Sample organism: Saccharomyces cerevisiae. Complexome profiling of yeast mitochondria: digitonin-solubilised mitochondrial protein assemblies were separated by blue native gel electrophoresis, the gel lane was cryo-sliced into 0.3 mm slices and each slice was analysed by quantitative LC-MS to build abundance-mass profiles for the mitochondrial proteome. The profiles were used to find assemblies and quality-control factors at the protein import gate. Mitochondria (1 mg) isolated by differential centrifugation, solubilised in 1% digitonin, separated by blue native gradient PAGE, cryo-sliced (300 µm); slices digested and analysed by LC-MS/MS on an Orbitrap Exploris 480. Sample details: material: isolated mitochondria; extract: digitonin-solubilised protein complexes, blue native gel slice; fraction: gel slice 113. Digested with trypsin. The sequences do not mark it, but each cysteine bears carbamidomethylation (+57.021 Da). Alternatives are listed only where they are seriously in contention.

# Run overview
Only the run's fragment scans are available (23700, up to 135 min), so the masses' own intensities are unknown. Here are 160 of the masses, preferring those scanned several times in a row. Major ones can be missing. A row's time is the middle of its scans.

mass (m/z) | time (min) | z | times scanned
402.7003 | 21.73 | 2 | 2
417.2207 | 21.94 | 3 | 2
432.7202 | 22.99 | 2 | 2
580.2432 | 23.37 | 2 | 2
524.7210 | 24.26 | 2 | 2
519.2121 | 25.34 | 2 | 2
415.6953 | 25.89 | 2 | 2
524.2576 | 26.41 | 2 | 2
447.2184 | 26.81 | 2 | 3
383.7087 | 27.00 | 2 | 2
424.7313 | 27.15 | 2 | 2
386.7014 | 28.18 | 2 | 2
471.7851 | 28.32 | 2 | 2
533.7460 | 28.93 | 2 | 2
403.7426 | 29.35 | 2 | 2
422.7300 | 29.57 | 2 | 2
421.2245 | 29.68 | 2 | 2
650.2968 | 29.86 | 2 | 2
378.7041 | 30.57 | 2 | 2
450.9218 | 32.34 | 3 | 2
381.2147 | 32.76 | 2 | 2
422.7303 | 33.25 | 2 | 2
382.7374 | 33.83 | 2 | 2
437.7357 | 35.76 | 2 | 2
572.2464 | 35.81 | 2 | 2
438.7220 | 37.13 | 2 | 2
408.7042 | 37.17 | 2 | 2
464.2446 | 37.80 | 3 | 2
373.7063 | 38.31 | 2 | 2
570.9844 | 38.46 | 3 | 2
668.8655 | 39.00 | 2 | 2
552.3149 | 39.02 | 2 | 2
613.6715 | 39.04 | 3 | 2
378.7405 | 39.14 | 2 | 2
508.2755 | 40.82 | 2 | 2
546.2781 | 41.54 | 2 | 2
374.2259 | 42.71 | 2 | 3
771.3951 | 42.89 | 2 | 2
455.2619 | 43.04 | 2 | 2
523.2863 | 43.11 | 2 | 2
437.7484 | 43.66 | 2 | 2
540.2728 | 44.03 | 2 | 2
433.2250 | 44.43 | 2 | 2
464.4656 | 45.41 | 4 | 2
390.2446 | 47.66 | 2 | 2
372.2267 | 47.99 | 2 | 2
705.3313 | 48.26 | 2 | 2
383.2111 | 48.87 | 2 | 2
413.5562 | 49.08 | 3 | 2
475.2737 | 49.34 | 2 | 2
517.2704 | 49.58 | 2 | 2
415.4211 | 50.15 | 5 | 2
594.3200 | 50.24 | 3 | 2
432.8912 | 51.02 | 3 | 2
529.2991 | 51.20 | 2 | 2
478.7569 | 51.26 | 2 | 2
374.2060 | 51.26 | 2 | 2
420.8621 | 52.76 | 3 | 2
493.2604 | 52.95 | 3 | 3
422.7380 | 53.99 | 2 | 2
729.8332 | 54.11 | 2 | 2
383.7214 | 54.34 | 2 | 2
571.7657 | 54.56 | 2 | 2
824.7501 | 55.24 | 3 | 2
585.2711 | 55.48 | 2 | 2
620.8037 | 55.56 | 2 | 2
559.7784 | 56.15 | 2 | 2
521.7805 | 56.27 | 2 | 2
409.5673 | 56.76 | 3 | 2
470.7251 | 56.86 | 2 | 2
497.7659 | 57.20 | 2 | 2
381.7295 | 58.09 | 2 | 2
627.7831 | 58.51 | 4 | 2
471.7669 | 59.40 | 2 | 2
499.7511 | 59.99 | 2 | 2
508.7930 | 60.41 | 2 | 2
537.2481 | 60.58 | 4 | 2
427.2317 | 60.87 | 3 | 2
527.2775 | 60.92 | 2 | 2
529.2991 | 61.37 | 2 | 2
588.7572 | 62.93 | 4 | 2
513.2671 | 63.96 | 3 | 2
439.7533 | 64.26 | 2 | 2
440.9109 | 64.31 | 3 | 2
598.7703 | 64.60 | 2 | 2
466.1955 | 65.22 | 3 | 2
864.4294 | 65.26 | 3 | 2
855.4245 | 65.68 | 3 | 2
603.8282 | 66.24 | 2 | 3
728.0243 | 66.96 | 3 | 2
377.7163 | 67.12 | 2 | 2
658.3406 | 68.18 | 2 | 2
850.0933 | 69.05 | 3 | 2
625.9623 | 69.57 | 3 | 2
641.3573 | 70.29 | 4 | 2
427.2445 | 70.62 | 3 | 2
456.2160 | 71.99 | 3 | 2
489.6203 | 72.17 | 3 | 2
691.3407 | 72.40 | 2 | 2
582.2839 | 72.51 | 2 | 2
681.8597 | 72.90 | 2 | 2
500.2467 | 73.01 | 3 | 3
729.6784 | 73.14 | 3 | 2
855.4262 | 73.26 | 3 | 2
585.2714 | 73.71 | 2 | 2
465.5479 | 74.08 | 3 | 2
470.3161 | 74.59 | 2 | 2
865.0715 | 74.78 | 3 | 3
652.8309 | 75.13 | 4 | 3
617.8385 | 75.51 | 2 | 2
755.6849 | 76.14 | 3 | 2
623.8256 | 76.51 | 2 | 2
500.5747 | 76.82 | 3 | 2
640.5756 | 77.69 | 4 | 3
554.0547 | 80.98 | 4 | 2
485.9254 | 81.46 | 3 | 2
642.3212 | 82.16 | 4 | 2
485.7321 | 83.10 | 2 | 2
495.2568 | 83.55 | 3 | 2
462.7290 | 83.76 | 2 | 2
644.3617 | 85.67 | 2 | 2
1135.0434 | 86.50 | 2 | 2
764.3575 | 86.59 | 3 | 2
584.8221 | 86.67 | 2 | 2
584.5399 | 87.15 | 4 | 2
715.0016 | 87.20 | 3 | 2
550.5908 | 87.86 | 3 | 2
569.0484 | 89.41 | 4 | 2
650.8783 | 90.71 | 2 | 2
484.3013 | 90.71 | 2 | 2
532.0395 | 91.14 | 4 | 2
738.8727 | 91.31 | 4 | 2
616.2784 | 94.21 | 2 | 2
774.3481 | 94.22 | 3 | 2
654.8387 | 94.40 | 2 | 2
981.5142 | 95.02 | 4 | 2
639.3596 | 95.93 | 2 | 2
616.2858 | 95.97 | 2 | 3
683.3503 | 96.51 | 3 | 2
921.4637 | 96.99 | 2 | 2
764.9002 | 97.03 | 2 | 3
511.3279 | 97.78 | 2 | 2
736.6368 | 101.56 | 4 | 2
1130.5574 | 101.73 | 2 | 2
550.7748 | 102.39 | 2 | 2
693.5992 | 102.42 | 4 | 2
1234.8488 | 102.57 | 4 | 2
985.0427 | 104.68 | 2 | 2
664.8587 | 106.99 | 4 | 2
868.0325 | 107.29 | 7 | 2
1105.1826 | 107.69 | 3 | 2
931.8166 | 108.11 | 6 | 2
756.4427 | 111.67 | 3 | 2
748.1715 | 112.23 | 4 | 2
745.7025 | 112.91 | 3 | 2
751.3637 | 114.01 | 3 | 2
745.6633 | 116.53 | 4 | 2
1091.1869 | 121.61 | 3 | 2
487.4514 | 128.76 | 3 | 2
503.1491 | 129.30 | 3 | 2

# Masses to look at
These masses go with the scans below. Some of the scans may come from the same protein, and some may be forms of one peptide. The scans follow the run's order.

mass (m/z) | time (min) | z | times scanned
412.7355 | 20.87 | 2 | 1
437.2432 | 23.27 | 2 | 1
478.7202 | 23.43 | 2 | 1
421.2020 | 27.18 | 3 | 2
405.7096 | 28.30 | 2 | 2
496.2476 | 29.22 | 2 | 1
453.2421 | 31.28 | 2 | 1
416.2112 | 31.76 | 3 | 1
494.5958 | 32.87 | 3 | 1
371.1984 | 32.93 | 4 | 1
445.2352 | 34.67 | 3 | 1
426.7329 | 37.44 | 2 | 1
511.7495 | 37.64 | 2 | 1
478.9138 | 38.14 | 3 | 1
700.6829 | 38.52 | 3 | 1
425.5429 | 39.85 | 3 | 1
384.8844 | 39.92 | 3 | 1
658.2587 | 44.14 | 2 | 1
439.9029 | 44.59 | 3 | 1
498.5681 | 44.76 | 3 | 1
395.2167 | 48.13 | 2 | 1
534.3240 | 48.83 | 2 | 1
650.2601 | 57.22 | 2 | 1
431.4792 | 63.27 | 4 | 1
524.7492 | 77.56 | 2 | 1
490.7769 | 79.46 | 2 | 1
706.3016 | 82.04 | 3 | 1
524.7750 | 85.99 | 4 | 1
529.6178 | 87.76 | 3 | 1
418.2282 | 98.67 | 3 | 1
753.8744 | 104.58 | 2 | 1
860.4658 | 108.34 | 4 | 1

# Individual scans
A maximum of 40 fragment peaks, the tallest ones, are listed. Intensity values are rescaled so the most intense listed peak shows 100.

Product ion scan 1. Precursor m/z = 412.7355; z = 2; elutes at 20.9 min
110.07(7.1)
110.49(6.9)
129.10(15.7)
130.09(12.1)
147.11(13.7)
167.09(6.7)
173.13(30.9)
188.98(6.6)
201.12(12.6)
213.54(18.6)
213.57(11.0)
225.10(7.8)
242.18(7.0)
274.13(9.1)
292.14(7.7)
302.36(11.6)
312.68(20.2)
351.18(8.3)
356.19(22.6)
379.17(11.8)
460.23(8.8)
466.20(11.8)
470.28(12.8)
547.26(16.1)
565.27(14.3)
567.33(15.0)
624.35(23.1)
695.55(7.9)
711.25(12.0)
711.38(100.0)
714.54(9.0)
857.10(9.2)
Likeliest peptide: LSGPHSVK (confidence 0.99)
From: Aminomethyltransferase, mitochondrial (GCV1, P48015)
Peak annotations: 110.07 (immonium H), 129.10 (y1-H2O), 130.09 (y1-NH3), 147.11 (y1), 173.13 (a2), 201.12 (b2), 292.14 (int(GPH)), 312.68 (y6^2), 356.19 (y7^2), 379.17 (int(SGPH)), 470.28 (y4), 567.33 (y5), 624.35 (y6), 711.38 (y7)

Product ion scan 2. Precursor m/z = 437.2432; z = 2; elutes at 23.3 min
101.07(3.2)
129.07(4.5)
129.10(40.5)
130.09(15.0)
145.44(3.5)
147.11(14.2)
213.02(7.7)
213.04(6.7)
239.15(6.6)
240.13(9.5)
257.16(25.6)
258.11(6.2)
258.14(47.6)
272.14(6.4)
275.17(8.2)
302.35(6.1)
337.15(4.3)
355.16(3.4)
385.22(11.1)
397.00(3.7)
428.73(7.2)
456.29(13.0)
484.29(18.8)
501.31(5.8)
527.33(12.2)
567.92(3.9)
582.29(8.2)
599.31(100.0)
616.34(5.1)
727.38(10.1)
Likeliest peptide: RDLVDQK (confidence 0.99)
From: Aminomethyltransferase, mitochondrial (GCV1, P48015)
Peak annotations: 101.07 (immonium Q), 129.10 (y1-H2O), 130.09 (y1-NH3), 147.11 (y1), 257.16 (y2-H2O), 258.14 (y2-NH3), 272.14 (b2), 275.17 (y2), 385.22 (b3), 428.73 (parent-NH3^2), 456.29 (a4), 484.29 (b4), 582.29 (b5-NH3), 599.31 (b5), 727.38 (b6)

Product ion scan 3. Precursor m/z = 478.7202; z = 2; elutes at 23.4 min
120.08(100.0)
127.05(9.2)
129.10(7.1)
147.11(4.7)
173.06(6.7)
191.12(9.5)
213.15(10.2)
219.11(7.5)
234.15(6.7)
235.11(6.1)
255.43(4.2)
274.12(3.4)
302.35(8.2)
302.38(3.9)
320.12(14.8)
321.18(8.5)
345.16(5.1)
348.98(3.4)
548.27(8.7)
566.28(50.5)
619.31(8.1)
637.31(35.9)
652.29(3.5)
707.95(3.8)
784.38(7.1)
Likeliest peptide: GDFASGTSSK (confidence 0.99)
From: Glycerol-3-phosphate dehydrogenase, mitochondrial (GUT2, P32191)
Peak annotations: 120.08 (immonium F), 129.10 (y1-H2O), 147.11 (y1), 173.06 (b2), 191.12 (int(FA-CO)), 219.11 (int(FA)), 234.15 (y2), 320.12 (b3), 321.18 (y3), 548.27 (y6-H2O), 566.28 (y6), 619.31 (y7-H2O), 637.31 (y7), 784.38 (y8)

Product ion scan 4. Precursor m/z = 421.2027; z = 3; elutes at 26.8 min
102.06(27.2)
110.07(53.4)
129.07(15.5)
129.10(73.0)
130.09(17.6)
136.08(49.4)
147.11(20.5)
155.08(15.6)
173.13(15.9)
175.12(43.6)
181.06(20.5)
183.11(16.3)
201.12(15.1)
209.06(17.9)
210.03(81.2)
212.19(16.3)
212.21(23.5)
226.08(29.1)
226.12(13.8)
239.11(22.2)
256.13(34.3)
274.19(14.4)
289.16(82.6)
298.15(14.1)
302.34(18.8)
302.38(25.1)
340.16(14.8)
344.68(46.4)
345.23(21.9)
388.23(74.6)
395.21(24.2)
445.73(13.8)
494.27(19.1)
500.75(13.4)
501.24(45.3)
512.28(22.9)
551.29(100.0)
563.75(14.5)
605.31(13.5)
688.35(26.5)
Likeliest peptide: ENQTTHYVGGR (confidence 0.99)
From: NAD(P)H-hydrate epimerase (NNR1, P40165)
Peak annotations: 102.06 (a1), 110.07 (immonium H), 136.08 (immonium Y), 175.12 (y1), 226.08 (b2-H2O), 239.11 (int(TH)), 289.16 (y3), 340.16 (int(TTH)), 344.68 (y6^2), 388.23 (y4), 395.21 (y7^2), 445.73 (y8^2), 500.75 (y9-H2O^2), 501.24 (y9-NH3^2), 551.29 (y5), 688.35 (y6)

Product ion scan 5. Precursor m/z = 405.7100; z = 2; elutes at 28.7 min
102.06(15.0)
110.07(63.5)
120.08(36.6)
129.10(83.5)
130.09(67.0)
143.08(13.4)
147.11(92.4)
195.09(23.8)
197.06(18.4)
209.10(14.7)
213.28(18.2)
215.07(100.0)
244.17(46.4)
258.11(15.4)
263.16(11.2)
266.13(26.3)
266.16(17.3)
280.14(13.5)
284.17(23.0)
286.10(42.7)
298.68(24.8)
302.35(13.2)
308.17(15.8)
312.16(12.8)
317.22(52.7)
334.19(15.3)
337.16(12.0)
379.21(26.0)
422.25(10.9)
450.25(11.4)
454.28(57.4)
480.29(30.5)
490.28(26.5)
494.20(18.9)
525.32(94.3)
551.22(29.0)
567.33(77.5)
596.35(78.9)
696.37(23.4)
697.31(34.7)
Likeliest peptide: [Formyl]-DAAAHGLK (confidence 0.85)
From: Aconitate hydratase, mitochondrial (ACO1, P19414)
Peak annotations: 110.07 (immonium H), 129.10 (y1-H2O), 130.09 (y1-NH3), 143.08 (int(AA)), 147.11 (y1), 195.09 (int(HG)), 197.06 (b2-H2O), 209.10 (int(AH)), 215.07 (b2), 258.11 (a3), 263.16 (y5^2), 266.13 (int(AHG)), 280.14 (int(AAH)), 286.10 (b3), 298.68 (y6^2), 308.17 (int(HGL)), 317.22 (y3), 334.19 (y7^2), 337.16 (int(AAHG)), 379.21 (int(AHGL)), 454.28 (y4), 494.20 (b5), 525.32 (y5), 551.22 (b6), 596.35 (y6)

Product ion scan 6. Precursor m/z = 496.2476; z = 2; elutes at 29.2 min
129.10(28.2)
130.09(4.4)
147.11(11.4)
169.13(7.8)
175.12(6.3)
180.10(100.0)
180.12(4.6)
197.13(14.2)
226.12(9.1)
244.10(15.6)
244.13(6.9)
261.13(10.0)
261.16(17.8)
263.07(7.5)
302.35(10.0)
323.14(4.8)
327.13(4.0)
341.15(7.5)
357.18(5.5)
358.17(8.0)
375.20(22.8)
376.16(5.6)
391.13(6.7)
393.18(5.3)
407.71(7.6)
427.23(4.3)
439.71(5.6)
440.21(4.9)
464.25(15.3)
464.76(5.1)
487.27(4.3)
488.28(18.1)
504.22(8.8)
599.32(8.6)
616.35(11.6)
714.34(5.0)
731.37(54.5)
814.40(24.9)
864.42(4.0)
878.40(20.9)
Likeliest peptide: IM[Oxidation]DQLNNK (confidence 0.99)
From: Aminomethyltransferase, mitochondrial (GCV1, P48015)
Peak annotations: 129.10 (y1-H2O), 130.09 (y1-NH3), 147.11 (y1), 197.13 (b2-CH4SO), 244.13 (y2-NH3), 261.13 (b2), 261.16 (y2), 263.07 (int(M[Oxidation]D)), 357.18 (y6-H2O^2), 358.17 (y3-NH3), 375.20 (y3), 376.16 (b3), 391.13 (int(M[Oxidation]DQ)), 407.71 (y7-CH4SO^2), 439.71 (y7^2), 440.21 (b4-CH4SO), 464.25 (parent-CH4SO^2), 488.28 (y4), 504.22 (b4), 599.32 (y5-NH3), 616.35 (y5), 714.34 (y6-NH3), 731.37 (y6), 814.40 (y7-CH4SO), 878.40 (y7)

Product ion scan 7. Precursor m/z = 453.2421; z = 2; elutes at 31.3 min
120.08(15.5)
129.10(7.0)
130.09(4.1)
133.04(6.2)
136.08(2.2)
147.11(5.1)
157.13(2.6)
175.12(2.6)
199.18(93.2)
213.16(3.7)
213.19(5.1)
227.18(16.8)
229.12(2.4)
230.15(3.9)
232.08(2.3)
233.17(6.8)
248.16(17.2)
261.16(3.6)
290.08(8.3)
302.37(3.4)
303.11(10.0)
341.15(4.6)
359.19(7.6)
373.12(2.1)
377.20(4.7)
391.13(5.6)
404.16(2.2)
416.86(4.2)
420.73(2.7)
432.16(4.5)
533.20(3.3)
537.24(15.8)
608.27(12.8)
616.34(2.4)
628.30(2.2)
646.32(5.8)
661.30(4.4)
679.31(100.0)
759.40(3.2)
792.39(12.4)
Likeliest peptide: LIAACETK (confidence 0.99)
From: Cytochrome oxidase assembly protein SHY1 (SHY1, P53266)
Peak annotations: 129.10 (y1-H2O), 130.09 (y1-NH3), 133.04 (immonium C(cam)), 147.11 (y1), 199.18 (a2), 227.18 (b2), 230.15 (y2-H2O), 232.08 (int(AC)), 248.16 (y2), 290.08 (int(CE)), 303.11 (int(AAC)), 359.19 (y3-H2O), 373.12 (int(CET-H2O)), 377.20 (y3), 391.13 (int(CET)), 432.16 (int(AACE)), 537.24 (y4), 608.27 (y5), 661.30 (y6-H2O), 679.31 (y6), 792.39 (y7)

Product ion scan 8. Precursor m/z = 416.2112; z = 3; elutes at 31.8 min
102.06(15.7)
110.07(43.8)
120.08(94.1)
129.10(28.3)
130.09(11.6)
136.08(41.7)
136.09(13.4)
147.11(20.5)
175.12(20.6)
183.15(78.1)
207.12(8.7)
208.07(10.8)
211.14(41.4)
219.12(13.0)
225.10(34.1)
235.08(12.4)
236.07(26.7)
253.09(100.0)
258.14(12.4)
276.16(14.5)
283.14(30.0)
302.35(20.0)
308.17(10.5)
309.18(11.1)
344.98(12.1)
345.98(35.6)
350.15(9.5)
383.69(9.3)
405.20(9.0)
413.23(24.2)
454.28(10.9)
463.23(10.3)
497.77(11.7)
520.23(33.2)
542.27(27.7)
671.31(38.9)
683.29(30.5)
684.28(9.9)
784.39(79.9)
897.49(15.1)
Likeliest peptide: DHPIIEEHTR (confidence 0.99)
From: Cytochrome oxidase assembly protein SHY1 (SHY1, P53266)
Peak annotations: 102.06 (immonium E), 110.07 (immonium H), 175.12 (y1), 183.15 (int(PI-CO)), 207.12 (y3^2), 211.14 (int(PI)), 225.10 (a2), 235.08 (b2-H2O), 253.09 (b2), 350.15 (b3), 383.69 (y6-H2O^2), 413.23 (y3), 463.23 (b4), 497.77 (y8^2), 542.27 (y4), 671.31 (y5), 784.39 (y6), 897.49 (y7)

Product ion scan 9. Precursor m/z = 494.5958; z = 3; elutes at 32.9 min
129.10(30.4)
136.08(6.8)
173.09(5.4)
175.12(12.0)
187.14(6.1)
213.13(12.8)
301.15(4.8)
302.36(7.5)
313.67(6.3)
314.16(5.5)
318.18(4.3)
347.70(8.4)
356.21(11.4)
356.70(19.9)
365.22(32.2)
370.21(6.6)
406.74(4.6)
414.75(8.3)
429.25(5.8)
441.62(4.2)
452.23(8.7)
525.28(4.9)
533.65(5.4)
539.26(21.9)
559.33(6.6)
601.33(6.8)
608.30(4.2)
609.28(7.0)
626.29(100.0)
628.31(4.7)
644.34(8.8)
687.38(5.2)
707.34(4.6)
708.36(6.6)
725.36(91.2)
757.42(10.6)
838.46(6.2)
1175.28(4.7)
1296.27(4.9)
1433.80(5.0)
Likeliest peptide: KGDKNTIVSSYNR (confidence 0.99)
From: Aconitate hydratase, mitochondrial (ACO1, P19414)
Peak annotations: 136.08 (immonium Y), 175.12 (y1), 301.15 (b3), 313.67 (b6-H2O^2), 314.16 (b6-NH3^2), 370.21 (b7-H2O^2), 429.25 (b4), 452.23 (y3), 525.28 (b5-H2O), 539.26 (y4), 626.29 (y5), 644.34 (b6), 707.34 (y6-H2O), 725.36 (y6), 757.42 (b7)

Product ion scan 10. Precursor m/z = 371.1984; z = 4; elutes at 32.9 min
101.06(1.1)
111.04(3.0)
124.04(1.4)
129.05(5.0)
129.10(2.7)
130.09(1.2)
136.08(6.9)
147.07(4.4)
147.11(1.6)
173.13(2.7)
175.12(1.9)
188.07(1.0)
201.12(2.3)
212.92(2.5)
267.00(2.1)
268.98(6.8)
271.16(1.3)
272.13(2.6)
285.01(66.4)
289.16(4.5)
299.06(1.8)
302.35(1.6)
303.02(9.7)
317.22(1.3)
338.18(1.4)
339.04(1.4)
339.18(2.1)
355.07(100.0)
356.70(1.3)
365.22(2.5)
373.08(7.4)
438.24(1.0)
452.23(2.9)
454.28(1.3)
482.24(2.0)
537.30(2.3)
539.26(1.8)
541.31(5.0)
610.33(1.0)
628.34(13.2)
Same neutral mass as scan 9, at another charge and at about the same time. The peaks in common include that scan's y1, y3 and y4.
Likeliest peptide: KGDKNTIVSSYNR (confidence 0.90)
From: Aconitate hydratase, mitochondrial (ACO1, P19414)
Peak annotations: 136.08 (immonium Y), 175.12 (y1), 272.13 (y2-NH3), 289.16 (y2), 452.23 (y3), 539.26 (y4)

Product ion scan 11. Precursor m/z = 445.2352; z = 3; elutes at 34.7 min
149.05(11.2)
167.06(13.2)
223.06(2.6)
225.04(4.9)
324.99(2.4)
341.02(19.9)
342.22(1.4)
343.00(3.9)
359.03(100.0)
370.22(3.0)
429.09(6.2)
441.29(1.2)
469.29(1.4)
Likeliest peptide: RGGVVSQDQLM[Oxidation]K (confidence 0.60)
From: Cytochrome oxidase assembly protein SHY1 (SHY1, P53266), if the peptide is right
Peak annotations: 342.22 (a4), 370.22 (b4), 441.29 (a5), 469.29 (b5)

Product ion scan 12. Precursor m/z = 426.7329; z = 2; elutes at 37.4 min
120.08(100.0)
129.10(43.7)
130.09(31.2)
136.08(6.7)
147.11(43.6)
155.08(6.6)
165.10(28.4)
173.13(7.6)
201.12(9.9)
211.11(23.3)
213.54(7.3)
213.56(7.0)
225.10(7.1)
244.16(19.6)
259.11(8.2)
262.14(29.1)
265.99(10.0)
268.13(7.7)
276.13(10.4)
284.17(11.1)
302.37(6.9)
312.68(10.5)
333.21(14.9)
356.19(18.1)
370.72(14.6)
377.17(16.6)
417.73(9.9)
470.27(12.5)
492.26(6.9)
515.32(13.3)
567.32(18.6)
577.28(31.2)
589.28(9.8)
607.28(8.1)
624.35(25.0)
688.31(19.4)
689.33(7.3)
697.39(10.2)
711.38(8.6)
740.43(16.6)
Relative to scan 1, the neutral mass is about 27.99 Da heavier. The peaks in common include that scan's y1, y4, y5, y6, y6^2, y7 and y7^2.
Likeliest peptide: [Formyl]-LSGPHSVK (confidence 0.90)
From: Aminomethyltransferase, mitochondrial (GCV1, P48015)
Peak annotations: 129.10 (y1-H2O), 130.09 (y1-NH3), 147.11 (y1), 201.12 (a2), 211.11 (b2-H2O), 268.13 (b3-H2O), 284.17 (y5^2), 312.68 (y6^2), 333.21 (y3), 356.19 (y7^2), 417.73 (parent-H2O^2), 470.27 (y4), 567.32 (y5), 589.28 (b6-H2O), 607.28 (b6), 624.35 (y6), 711.38 (y7)

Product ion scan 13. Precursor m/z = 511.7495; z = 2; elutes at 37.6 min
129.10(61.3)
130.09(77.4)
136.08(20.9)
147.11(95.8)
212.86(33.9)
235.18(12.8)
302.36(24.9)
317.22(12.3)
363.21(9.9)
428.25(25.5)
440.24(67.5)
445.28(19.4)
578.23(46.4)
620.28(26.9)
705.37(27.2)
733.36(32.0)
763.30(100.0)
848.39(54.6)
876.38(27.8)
Likeliest peptide: [Formyl]-DYRDQGIK (confidence 0.90)
From: Aconitate hydratase, mitochondrial (ACO1, P19414)
Peak annotations: 129.10 (y1-H2O), 130.09 (y1-NH3), 136.08 (immonium Y), 147.11 (y1), 317.22 (y3), 428.25 (y4-NH3), 440.24 (y7^2), 445.28 (y4), 578.23 (b4), 763.30 (b6), 848.39 (a7), 876.38 (b7)

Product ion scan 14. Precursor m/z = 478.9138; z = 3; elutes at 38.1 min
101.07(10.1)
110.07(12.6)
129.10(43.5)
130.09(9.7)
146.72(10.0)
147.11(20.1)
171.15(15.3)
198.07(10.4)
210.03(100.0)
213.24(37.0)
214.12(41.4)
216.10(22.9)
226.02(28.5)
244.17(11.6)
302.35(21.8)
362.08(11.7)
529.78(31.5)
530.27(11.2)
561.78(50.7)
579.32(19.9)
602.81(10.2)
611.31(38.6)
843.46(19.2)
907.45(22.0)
Likeliest peptide: GGVVSQDQLM[Oxidation]KEK (confidence 0.90)
From: Cytochrome oxidase assembly protein SHY1 (SHY1, P53266)
Peak annotations: 101.07 (immonium Q), 129.10 (y1-H2O), 130.09 (y1-NH3), 147.11 (y1), 214.12 (b3), 529.78 (y9-CH4SO^2), 561.78 (y9^2), 579.32 (y10-CH4SO^2), 602.81 (y10-NH3^2), 611.31 (y10^2), 843.46 (y7-CH4SO), 907.45 (y7)

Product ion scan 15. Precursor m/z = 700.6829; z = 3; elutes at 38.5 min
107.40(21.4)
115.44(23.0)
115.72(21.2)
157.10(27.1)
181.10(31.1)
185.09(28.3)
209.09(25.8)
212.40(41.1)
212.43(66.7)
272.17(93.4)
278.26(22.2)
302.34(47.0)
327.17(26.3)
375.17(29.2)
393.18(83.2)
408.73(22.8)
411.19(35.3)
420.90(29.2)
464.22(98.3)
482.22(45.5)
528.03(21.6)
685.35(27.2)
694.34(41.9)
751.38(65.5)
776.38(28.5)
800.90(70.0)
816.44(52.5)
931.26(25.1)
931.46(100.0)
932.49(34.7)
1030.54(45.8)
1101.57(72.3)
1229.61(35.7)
Likeliest peptide: EPTTAVNGTQAVDNNTSKPR (confidence 0.90)
From: Cytochrome oxidase assembly protein SHY1 (SHY1, P53266)
Peak annotations: 209.09 (b2-H2O), 272.17 (y2), 411.19 (b4-H2O), 482.22 (b5-H2O), 685.35 (y6-NH3), 694.34 (y13^2), 751.38 (y14^2), 800.90 (y15^2), 816.44 (y7), 931.46 (y8), 1030.54 (y9), 1101.57 (y10), 1229.61 (y11)

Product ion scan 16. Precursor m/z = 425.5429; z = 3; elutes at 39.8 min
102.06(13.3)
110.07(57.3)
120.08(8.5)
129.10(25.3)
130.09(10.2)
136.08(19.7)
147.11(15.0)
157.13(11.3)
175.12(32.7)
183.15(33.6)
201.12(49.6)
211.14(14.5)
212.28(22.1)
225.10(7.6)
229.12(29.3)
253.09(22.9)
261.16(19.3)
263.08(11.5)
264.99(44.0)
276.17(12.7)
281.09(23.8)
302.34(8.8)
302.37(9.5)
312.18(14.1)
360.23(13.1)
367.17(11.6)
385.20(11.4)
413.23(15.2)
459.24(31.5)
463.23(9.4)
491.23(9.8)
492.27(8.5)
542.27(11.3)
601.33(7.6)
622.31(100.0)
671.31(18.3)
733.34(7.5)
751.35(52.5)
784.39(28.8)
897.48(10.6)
Relative to scan 8, this peptide measures about 28.00 Da heavier. Shared peaks include scan 8's y1, y3, y4, y5, y6 and y7. Moved by the same mass: scan 8's b2 to 281.09, b4 to 491.23.
Likeliest peptide: [Formyl]-DHPIIEEHTR (confidence 0.85)
From: Cytochrome oxidase assembly protein SHY1 (SHY1, P53266)
Peak annotations: 102.06 (immonium E), 110.07 (immonium H), 175.12 (y1), 253.09 (a2), 263.08 (b2-H2O), 276.17 (y2), 281.09 (b2), 367.17 (b6^2), 413.23 (y3), 463.23 (a4), 491.23 (b4), 542.27 (y4), 671.31 (y5), 784.39 (y6), 897.48 (y7)

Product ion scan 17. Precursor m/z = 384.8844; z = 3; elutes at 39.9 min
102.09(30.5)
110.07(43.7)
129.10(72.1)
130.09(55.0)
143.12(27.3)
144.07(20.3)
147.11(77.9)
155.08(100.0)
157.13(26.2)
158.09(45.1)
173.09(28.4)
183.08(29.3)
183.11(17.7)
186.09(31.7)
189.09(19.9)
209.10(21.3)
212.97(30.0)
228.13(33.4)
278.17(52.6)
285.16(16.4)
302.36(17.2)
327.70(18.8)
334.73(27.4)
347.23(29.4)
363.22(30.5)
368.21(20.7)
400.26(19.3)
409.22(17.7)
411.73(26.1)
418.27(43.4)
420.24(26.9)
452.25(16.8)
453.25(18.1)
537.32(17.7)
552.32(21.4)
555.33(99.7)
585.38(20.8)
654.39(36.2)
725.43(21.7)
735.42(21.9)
Likeliest peptide: EALNAVHATVK (confidence 0.99)
From: Glycerol-3-phosphate dehydrogenase, mitochondrial (GUT2, P32191)
Peak annotations: 110.07 (immonium H), 129.10 (y1-H2O), 130.09 (y1-NH3), 147.11 (y1), 158.09 (int(NA-CO)), 173.09 (a2), 183.08 (b2-H2O), 186.09 (int(NA)), 209.10 (int(HA)), 228.13 (int(LN)), 278.17 (y5^2), 285.16 (int(NAV)), 327.70 (y6^2), 347.23 (y3), 363.22 (y7^2), 400.26 (y4-H2O), 409.22 (int(VHAT)), 411.73 (y8-NH3^2), 418.27 (y4), 420.24 (y8^2), 537.32 (y5-H2O), 555.33 (y5), 654.39 (y6), 725.43 (y7)

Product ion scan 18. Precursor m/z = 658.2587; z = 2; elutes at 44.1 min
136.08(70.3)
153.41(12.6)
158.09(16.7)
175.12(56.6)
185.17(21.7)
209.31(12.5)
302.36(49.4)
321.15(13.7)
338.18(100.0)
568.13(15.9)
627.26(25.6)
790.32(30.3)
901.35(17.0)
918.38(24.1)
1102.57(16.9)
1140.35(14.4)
Likeliest peptide: YSM[Oxidation]QYEYCR (confidence 0.90)
From: Glycerol-3-phosphate dehydrogenase, mitochondrial (GUT2, P32191)
Peak annotations: 136.08 (immonium Y), 158.09 (y1-NH3), 175.12 (y1), 627.26 (y4), 790.32 (y5), 901.35 (y6-NH3), 918.38 (y6)

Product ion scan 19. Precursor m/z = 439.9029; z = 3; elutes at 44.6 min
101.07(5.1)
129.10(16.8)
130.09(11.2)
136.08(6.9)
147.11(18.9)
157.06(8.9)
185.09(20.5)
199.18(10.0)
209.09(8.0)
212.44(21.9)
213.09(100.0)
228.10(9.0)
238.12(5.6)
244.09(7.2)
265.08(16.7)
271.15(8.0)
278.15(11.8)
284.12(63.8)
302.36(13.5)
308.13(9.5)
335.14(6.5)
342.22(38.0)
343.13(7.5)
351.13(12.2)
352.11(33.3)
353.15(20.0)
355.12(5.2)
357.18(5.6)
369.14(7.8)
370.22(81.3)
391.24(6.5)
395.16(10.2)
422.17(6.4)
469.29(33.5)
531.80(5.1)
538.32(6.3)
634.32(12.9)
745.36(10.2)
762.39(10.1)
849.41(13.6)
Likeliest peptide: RGGVVSQDQLMK (confidence 0.99)
From: Cytochrome oxidase assembly protein SHY1 (SHY1, P53266)
Peak annotations: 101.07 (immonium Q), 129.10 (y1-H2O), 130.09 (y1-NH3), 147.11 (y1), 271.15 (b3), 278.15 (y2), 342.22 (a4), 357.18 (int(DQL)), 370.22 (b4), 391.24 (y3), 469.29 (b5), 538.32 (b6-H2O), 634.32 (y5), 745.36 (y6-NH3), 762.39 (y6), 849.41 (y7)

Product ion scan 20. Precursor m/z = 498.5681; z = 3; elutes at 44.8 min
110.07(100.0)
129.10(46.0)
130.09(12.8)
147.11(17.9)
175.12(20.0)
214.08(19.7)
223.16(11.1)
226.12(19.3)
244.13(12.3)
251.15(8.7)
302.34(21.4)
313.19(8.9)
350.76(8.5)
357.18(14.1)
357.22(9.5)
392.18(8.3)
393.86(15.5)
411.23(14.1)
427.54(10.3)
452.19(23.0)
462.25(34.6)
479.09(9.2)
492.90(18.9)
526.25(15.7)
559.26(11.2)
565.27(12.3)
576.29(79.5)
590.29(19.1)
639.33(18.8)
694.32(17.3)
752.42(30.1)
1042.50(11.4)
Likeliest peptide: [Formyl]-GQTHIESHNWTR (confidence 0.85)
From: Aminomethyltransferase, mitochondrial (GCV1, P48015)
Peak annotations: 110.07 (immonium H), 175.12 (y1), 214.08 (b2), 223.16 (int(HI-CO)), 251.15 (int(HI)), 357.18 (y5^2), 392.18 (y6-NH3^2), 393.86 (y9^3), 427.54 (y10^3), 452.19 (b4), 462.25 (y3), 492.90 (parent-NH3^3), 559.26 (y4-NH3), 565.27 (b5), 576.29 (y4), 590.29 (y9^2), 694.32 (b6), 1042.50 (y8)

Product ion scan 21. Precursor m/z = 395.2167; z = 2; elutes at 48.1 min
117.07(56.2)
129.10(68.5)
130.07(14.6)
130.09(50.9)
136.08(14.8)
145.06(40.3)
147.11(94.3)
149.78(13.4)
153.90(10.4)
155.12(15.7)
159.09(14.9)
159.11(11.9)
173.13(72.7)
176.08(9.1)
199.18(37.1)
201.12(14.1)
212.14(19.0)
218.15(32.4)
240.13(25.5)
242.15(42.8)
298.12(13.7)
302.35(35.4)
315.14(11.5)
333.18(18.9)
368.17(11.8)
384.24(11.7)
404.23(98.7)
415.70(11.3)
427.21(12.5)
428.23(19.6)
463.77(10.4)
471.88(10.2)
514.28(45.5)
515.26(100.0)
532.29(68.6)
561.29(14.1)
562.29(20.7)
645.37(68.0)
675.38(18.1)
Likeliest peptide: GSLQWAK (confidence 0.99)
From: Cytochrome oxidase assembly protein SHY1 (SHY1, P53266)
Peak annotations: 117.07 (a2), 129.10 (y1-H2O), 130.09 (y1-NH3), 145.06 (b2), 147.11 (y1), 159.09 (immonium W), 201.12 (y2-NH3), 218.15 (y2), 240.13 (b3-H2O), 242.15 (int(LQ)), 404.23 (y3), 428.23 (int(LQW)), 514.28 (y4-H2O), 515.26 (y4-NH3), 532.29 (y4), 645.37 (y5)

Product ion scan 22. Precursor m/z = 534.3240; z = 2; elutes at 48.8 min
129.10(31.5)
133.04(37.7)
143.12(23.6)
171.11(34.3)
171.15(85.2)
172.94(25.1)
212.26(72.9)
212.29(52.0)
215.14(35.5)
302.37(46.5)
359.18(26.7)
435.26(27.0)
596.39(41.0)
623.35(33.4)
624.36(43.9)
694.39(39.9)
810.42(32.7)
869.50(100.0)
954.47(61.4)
Likeliest peptide: VVCLVRPPK (confidence 0.60)
From: Cytochrome oxidase assembly protein SHY1 (SHY1, P53266), if the peptide is right
Peak annotations: 129.10 (y1-H2O), 133.04 (immonium C(cam)), 171.15 (a2), 359.18 (b3), 435.26 (y7^2), 596.39 (y5), 869.50 (y7)

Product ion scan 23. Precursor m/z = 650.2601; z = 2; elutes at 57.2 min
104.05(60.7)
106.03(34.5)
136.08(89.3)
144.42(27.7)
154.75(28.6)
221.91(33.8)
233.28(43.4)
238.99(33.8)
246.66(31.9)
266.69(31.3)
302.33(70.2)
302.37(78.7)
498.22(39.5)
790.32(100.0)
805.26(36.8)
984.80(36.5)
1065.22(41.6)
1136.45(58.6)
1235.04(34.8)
Likeliest peptide: YSMQYEYCR (confidence 0.55)
From: Glycerol-3-phosphate dehydrogenase, mitochondrial (GUT2, P32191), if the peptide is right
Peak annotations: 104.05 (immonium M), 136.08 (immonium Y), 498.22 (y3), 790.32 (y5), 1136.45 (y8)

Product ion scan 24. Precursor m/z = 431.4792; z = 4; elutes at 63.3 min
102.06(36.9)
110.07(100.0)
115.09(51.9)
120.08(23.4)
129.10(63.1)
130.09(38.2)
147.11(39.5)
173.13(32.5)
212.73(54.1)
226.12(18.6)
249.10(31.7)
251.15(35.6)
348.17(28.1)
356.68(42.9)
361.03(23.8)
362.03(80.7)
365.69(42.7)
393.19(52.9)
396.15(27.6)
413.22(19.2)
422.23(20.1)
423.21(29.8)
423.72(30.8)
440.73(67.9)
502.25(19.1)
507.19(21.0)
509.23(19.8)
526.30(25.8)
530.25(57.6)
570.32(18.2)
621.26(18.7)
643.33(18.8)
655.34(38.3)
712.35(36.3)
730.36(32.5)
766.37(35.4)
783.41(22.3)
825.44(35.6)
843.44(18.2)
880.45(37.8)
Likeliest peptide: [Formyl]-NLHHLSLPQEEHLK (confidence 0.90)
From: Cytochrome oxidase assembly protein SHY1 (SHY1, P53266)
Peak annotations: 102.06 (immonium E), 110.07 (immonium H), 129.10 (y1-H2O), 130.09 (y1-NH3), 147.11 (y1), 226.12 (int(PQ)), 251.15 (int(LH)), 356.68 (b6-H2O^2), 365.69 (b6^2), 393.19 (b3), 396.15 (int(EEH)), 413.22 (b7-H2O^2), 422.23 (b7^2), 440.73 (y7^2), 502.25 (a4), 526.30 (y4), 530.25 (b4), 621.26 (int(PQEEH)), 643.33 (b5), 655.34 (y5), 712.35 (b6-H2O), 730.36 (b6), 766.37 (y6-NH3), 783.41 (y6), 825.44 (b7-H2O), 843.44 (b7), 880.45 (y7)

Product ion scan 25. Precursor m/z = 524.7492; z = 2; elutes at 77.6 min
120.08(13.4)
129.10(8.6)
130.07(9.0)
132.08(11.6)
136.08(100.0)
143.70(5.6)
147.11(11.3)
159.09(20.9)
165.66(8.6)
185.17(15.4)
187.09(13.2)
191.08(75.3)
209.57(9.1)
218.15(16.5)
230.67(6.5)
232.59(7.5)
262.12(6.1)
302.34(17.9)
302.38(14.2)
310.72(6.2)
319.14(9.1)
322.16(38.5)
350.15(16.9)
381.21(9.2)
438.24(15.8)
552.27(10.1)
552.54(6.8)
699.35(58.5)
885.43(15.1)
Likeliest peptide: YWFNGYAK (confidence 0.99)
From: Aminomethyltransferase, mitochondrial (GCV1, P48015)
Peak annotations: 120.08 (immonium F), 129.10 (y1-H2O), 136.08 (immonium Y), 147.11 (y1), 159.09 (immonium W), 218.15 (y2), 262.12 (int(FN)), 319.14 (int(FNG)), 322.16 (a2), 350.15 (b2), 438.24 (y4), 552.27 (y5), 699.35 (y6), 885.43 (y7)

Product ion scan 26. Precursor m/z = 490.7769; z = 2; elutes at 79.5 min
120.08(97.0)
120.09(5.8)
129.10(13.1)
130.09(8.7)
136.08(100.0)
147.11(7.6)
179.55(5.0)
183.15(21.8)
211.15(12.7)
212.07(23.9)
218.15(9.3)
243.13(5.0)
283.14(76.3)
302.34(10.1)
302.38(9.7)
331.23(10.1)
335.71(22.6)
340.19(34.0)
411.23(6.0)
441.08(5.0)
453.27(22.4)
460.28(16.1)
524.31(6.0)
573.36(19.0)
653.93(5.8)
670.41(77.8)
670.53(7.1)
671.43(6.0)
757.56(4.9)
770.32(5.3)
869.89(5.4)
Likeliest peptide: FYPIELAK (confidence 0.99)
From: Aminomethyltransferase, mitochondrial (GCV1, P48015)
Peak annotations: 120.08 (immonium F), 129.10 (y1-H2O), 130.09 (y1-NH3), 136.08 (immonium Y), 147.11 (y1), 183.15 (int(PI-CO)), 211.15 (int(PI)), 218.15 (y2), 243.13 (int(IE)), 283.14 (a2), 331.23 (y3), 335.71 (y6^2), 340.19 (int(PIE)), 453.27 (int(PIEL)), 460.28 (y4), 524.31 (int(PIELA)), 573.36 (y5), 670.41 (y6)

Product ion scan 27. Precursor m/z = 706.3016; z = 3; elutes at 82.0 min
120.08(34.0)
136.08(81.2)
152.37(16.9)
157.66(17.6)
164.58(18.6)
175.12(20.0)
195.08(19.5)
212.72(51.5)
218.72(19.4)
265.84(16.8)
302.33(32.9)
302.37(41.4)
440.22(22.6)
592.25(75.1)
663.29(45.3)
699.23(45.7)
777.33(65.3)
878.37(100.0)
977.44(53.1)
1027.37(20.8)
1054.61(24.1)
Likeliest peptide: ENDDNEFYIVTNAGCAER (confidence 0.90)
From: Aminomethyltransferase, mitochondrial (GCV1, P48015)
Peak annotations: 120.08 (immonium F), 136.08 (immonium Y), 175.12 (y1), 592.25 (y5), 663.29 (y6), 699.23 (b6-H2O), 777.33 (y7), 878.37 (y8), 977.44 (y9), 1027.37 (b8)

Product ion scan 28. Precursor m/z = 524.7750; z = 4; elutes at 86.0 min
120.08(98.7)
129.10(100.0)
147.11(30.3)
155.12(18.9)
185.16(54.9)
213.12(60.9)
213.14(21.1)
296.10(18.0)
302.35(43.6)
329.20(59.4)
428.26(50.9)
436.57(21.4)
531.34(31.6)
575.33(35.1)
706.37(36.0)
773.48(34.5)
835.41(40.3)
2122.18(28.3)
Likeliest peptide: VILTGHFLHNEEMFVGPR (confidence 0.90)
From: Cytochrome oxidase assembly protein SHY1 (SHY1, P53266)
Peak annotations: 120.08 (immonium F), 185.16 (a2), 329.20 (y3), 428.26 (y4), 575.33 (y5), 706.37 (y6), 835.41 (y7)

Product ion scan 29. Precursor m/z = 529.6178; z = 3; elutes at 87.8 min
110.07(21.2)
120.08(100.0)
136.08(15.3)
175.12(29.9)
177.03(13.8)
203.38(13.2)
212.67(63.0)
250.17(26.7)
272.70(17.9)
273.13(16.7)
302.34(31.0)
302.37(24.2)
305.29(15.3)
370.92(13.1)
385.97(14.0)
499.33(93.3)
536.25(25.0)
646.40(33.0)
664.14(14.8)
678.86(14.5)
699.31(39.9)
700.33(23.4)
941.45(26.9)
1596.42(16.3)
Likeliest peptide: [Formyl]-ELQHYIEFPVKR (confidence 0.40)
From: Glycerol-3-phosphate dehydrogenase, mitochondrial (GUT2, P32191), if the peptide is right
Peak annotations: 110.07 (immonium H), 120.08 (immonium F), 136.08 (immonium Y), 175.12 (y1), 250.17 (y4^2), 499.33 (y4), 536.25 (b4), 646.40 (y5), 699.31 (b5), 941.45 (b7)

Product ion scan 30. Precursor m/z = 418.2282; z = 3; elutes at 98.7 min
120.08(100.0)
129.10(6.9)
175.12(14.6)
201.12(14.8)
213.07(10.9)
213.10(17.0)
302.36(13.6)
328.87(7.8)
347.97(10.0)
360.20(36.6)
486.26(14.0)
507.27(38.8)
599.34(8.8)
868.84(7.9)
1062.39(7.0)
Likeliest peptide: DLKELFFGQR (confidence 0.99)
From: Aminomethyltransferase, mitochondrial (GCV1, P48015)
Peak annotations: 120.08 (immonium F), 175.12 (y1), 201.12 (a2), 360.20 (y3), 486.26 (b4), 507.27 (y4), 599.34 (b5)

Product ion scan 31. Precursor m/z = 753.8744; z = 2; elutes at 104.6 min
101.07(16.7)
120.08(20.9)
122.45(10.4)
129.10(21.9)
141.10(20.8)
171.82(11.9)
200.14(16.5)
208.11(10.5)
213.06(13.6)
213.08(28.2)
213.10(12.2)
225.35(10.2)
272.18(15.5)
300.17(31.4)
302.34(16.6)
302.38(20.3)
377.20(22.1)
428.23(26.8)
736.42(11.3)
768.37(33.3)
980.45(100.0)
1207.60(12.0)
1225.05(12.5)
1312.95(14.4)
Likeliest peptide: LWQVPDIYDMAR (confidence 0.90)
From: Cytochrome oxidase assembly protein SHY1 (SHY1, P53266)
Peak annotations: 101.07 (immonium Q), 272.18 (a2), 300.17 (b2), 377.20 (y3), 428.23 (b3), 768.37 (y6), 980.45 (y8)

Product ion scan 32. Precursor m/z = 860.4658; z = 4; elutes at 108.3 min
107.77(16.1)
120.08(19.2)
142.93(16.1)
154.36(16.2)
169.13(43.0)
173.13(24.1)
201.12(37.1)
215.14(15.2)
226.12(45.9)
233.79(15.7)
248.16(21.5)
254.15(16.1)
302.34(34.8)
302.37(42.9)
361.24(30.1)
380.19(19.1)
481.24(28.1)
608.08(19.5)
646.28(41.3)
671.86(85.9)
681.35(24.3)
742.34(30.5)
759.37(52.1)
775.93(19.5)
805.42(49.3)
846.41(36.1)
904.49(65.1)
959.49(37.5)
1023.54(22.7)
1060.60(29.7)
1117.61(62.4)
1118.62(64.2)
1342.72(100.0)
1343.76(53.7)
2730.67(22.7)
Likeliest peptide: VTPTDFNALPVGSGTLSVLLNPQGGVVDDTIITK (confidence 0.90)
From: Aminomethyltransferase, mitochondrial (GCV1, P48015)
Peak annotations: 120.08 (immonium F), 173.13 (a2), 201.12 (b2), 226.12 (int(PQ)), 248.16 (y2), 254.15 (int(PVG)), 361.24 (y3), 646.28 (int(PTDFNA)), 671.86 (y13^2), 805.42 (y7), 846.41 (b8), 904.49 (y8), 959.49 (b9), 1060.60 (y10), 1117.61 (y11), 1118.62 (y11 isotope), 1342.72 (y13)

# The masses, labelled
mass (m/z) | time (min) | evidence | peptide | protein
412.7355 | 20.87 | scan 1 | LSGPHSVK | GCV1
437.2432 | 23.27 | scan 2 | RDLVDQK | GCV1
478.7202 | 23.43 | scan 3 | GDFASGTSSK | GUT2
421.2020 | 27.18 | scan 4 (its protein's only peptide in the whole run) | ENQTTHYVGGR | NNR1 (rests on one peptide)
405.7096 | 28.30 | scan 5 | [Formyl]-DAAAHGLK | ACO1
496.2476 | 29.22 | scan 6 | IM[Oxidation]DQLNNK | GCV1
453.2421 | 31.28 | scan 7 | LIAACETK | SHY1
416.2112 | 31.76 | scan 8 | DHPIIEEHTR | SHY1
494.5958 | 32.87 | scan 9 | KGDKNTIVSSYNR | ACO1
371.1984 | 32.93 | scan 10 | KGDKNTIVSSYNR | ACO1
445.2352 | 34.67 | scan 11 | RGGVVSQDQLM[Oxidation]K (uncertain) | SHY1, if the peptide is right
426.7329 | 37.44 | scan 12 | [Formyl]-LSGPHSVK | GCV1
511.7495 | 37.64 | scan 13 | [Formyl]-DYRDQGIK | ACO1
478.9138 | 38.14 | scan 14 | GGVVSQDQLM[Oxidation]KEK | SHY1
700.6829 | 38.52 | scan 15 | EPTTAVNGTQAVDNNTSKPR | SHY1
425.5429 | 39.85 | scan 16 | [Formyl]-DHPIIEEHTR | SHY1
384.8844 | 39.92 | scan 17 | EALNAVHATVK | GUT2
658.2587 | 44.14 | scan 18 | YSM[Oxidation]QYEYCR | GUT2
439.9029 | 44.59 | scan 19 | RGGVVSQDQLMK | SHY1
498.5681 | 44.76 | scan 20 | [Formyl]-GQTHIESHNWTR | GCV1
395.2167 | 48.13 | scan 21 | GSLQWAK | SHY1
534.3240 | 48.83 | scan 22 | VVCLVRPPK (uncertain) | SHY1, if the peptide is right
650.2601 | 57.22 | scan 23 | YSMQYEYCR (uncertain) | GUT2, if the peptide is right
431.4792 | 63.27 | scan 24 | [Formyl]-NLHHLSLPQEEHLK | SHY1
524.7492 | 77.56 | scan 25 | YWFNGYAK | GCV1
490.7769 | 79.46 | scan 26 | FYPIELAK | GCV1
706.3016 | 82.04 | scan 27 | ENDDNEFYIVTNAGCAER | GCV1
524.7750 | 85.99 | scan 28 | VILTGHFLHNEEMFVGPR | SHY1
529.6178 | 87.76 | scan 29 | [Formyl]-ELQHYIEFPVKR (only a guess) | GUT2, if the peptide is right
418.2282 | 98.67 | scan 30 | DLKELFFGQR | GCV1
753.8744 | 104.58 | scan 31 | LWQVPDIYDMAR | SHY1
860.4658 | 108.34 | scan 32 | VTPTDFNALPVGSGTLSVLLNPQGGVVDDTIITK | GCV1

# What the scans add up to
- Scans 1, 2, 6, 12, 20, 25, 26, 27, 30 and 32: 9 peptides of Aminomethyltransferase, mitochondrial (GCV1, P48015). These scans cover residues 46-57, 73-80, 85-136, 187-196, 286-308 and 382-389 of its 400 residues.
- Scans 3, 17 and 18: 3 peptides of Glycerol-3-phosphate dehydrogenase, mitochondrial (GUT2, P32191). These scans cover residues 99-108, 583-591 and 610-620 of its 649 residues. Scans 23 and 29 may belong here too.
- Scans 5, 9, 10 and 13: 3 peptides of Aconitate hydratase, mitochondrial (ACO1, P19414). These scans cover residues 399-406, 459-471 and 646-653 of its 778 residues.
- Scans 7, 8, 14, 15, 16, 19, 21, 24, 28 and 31: 9 peptides of Cytochrome oxidase assembly protein SHY1 (SHY1, P53266). These scans cover residues 101-108, 133-150, 191-204, 216-222, 229-240, 257-266, 285-304 and 368-381 of its 389 residues. Scans 11 and 22 may belong here too.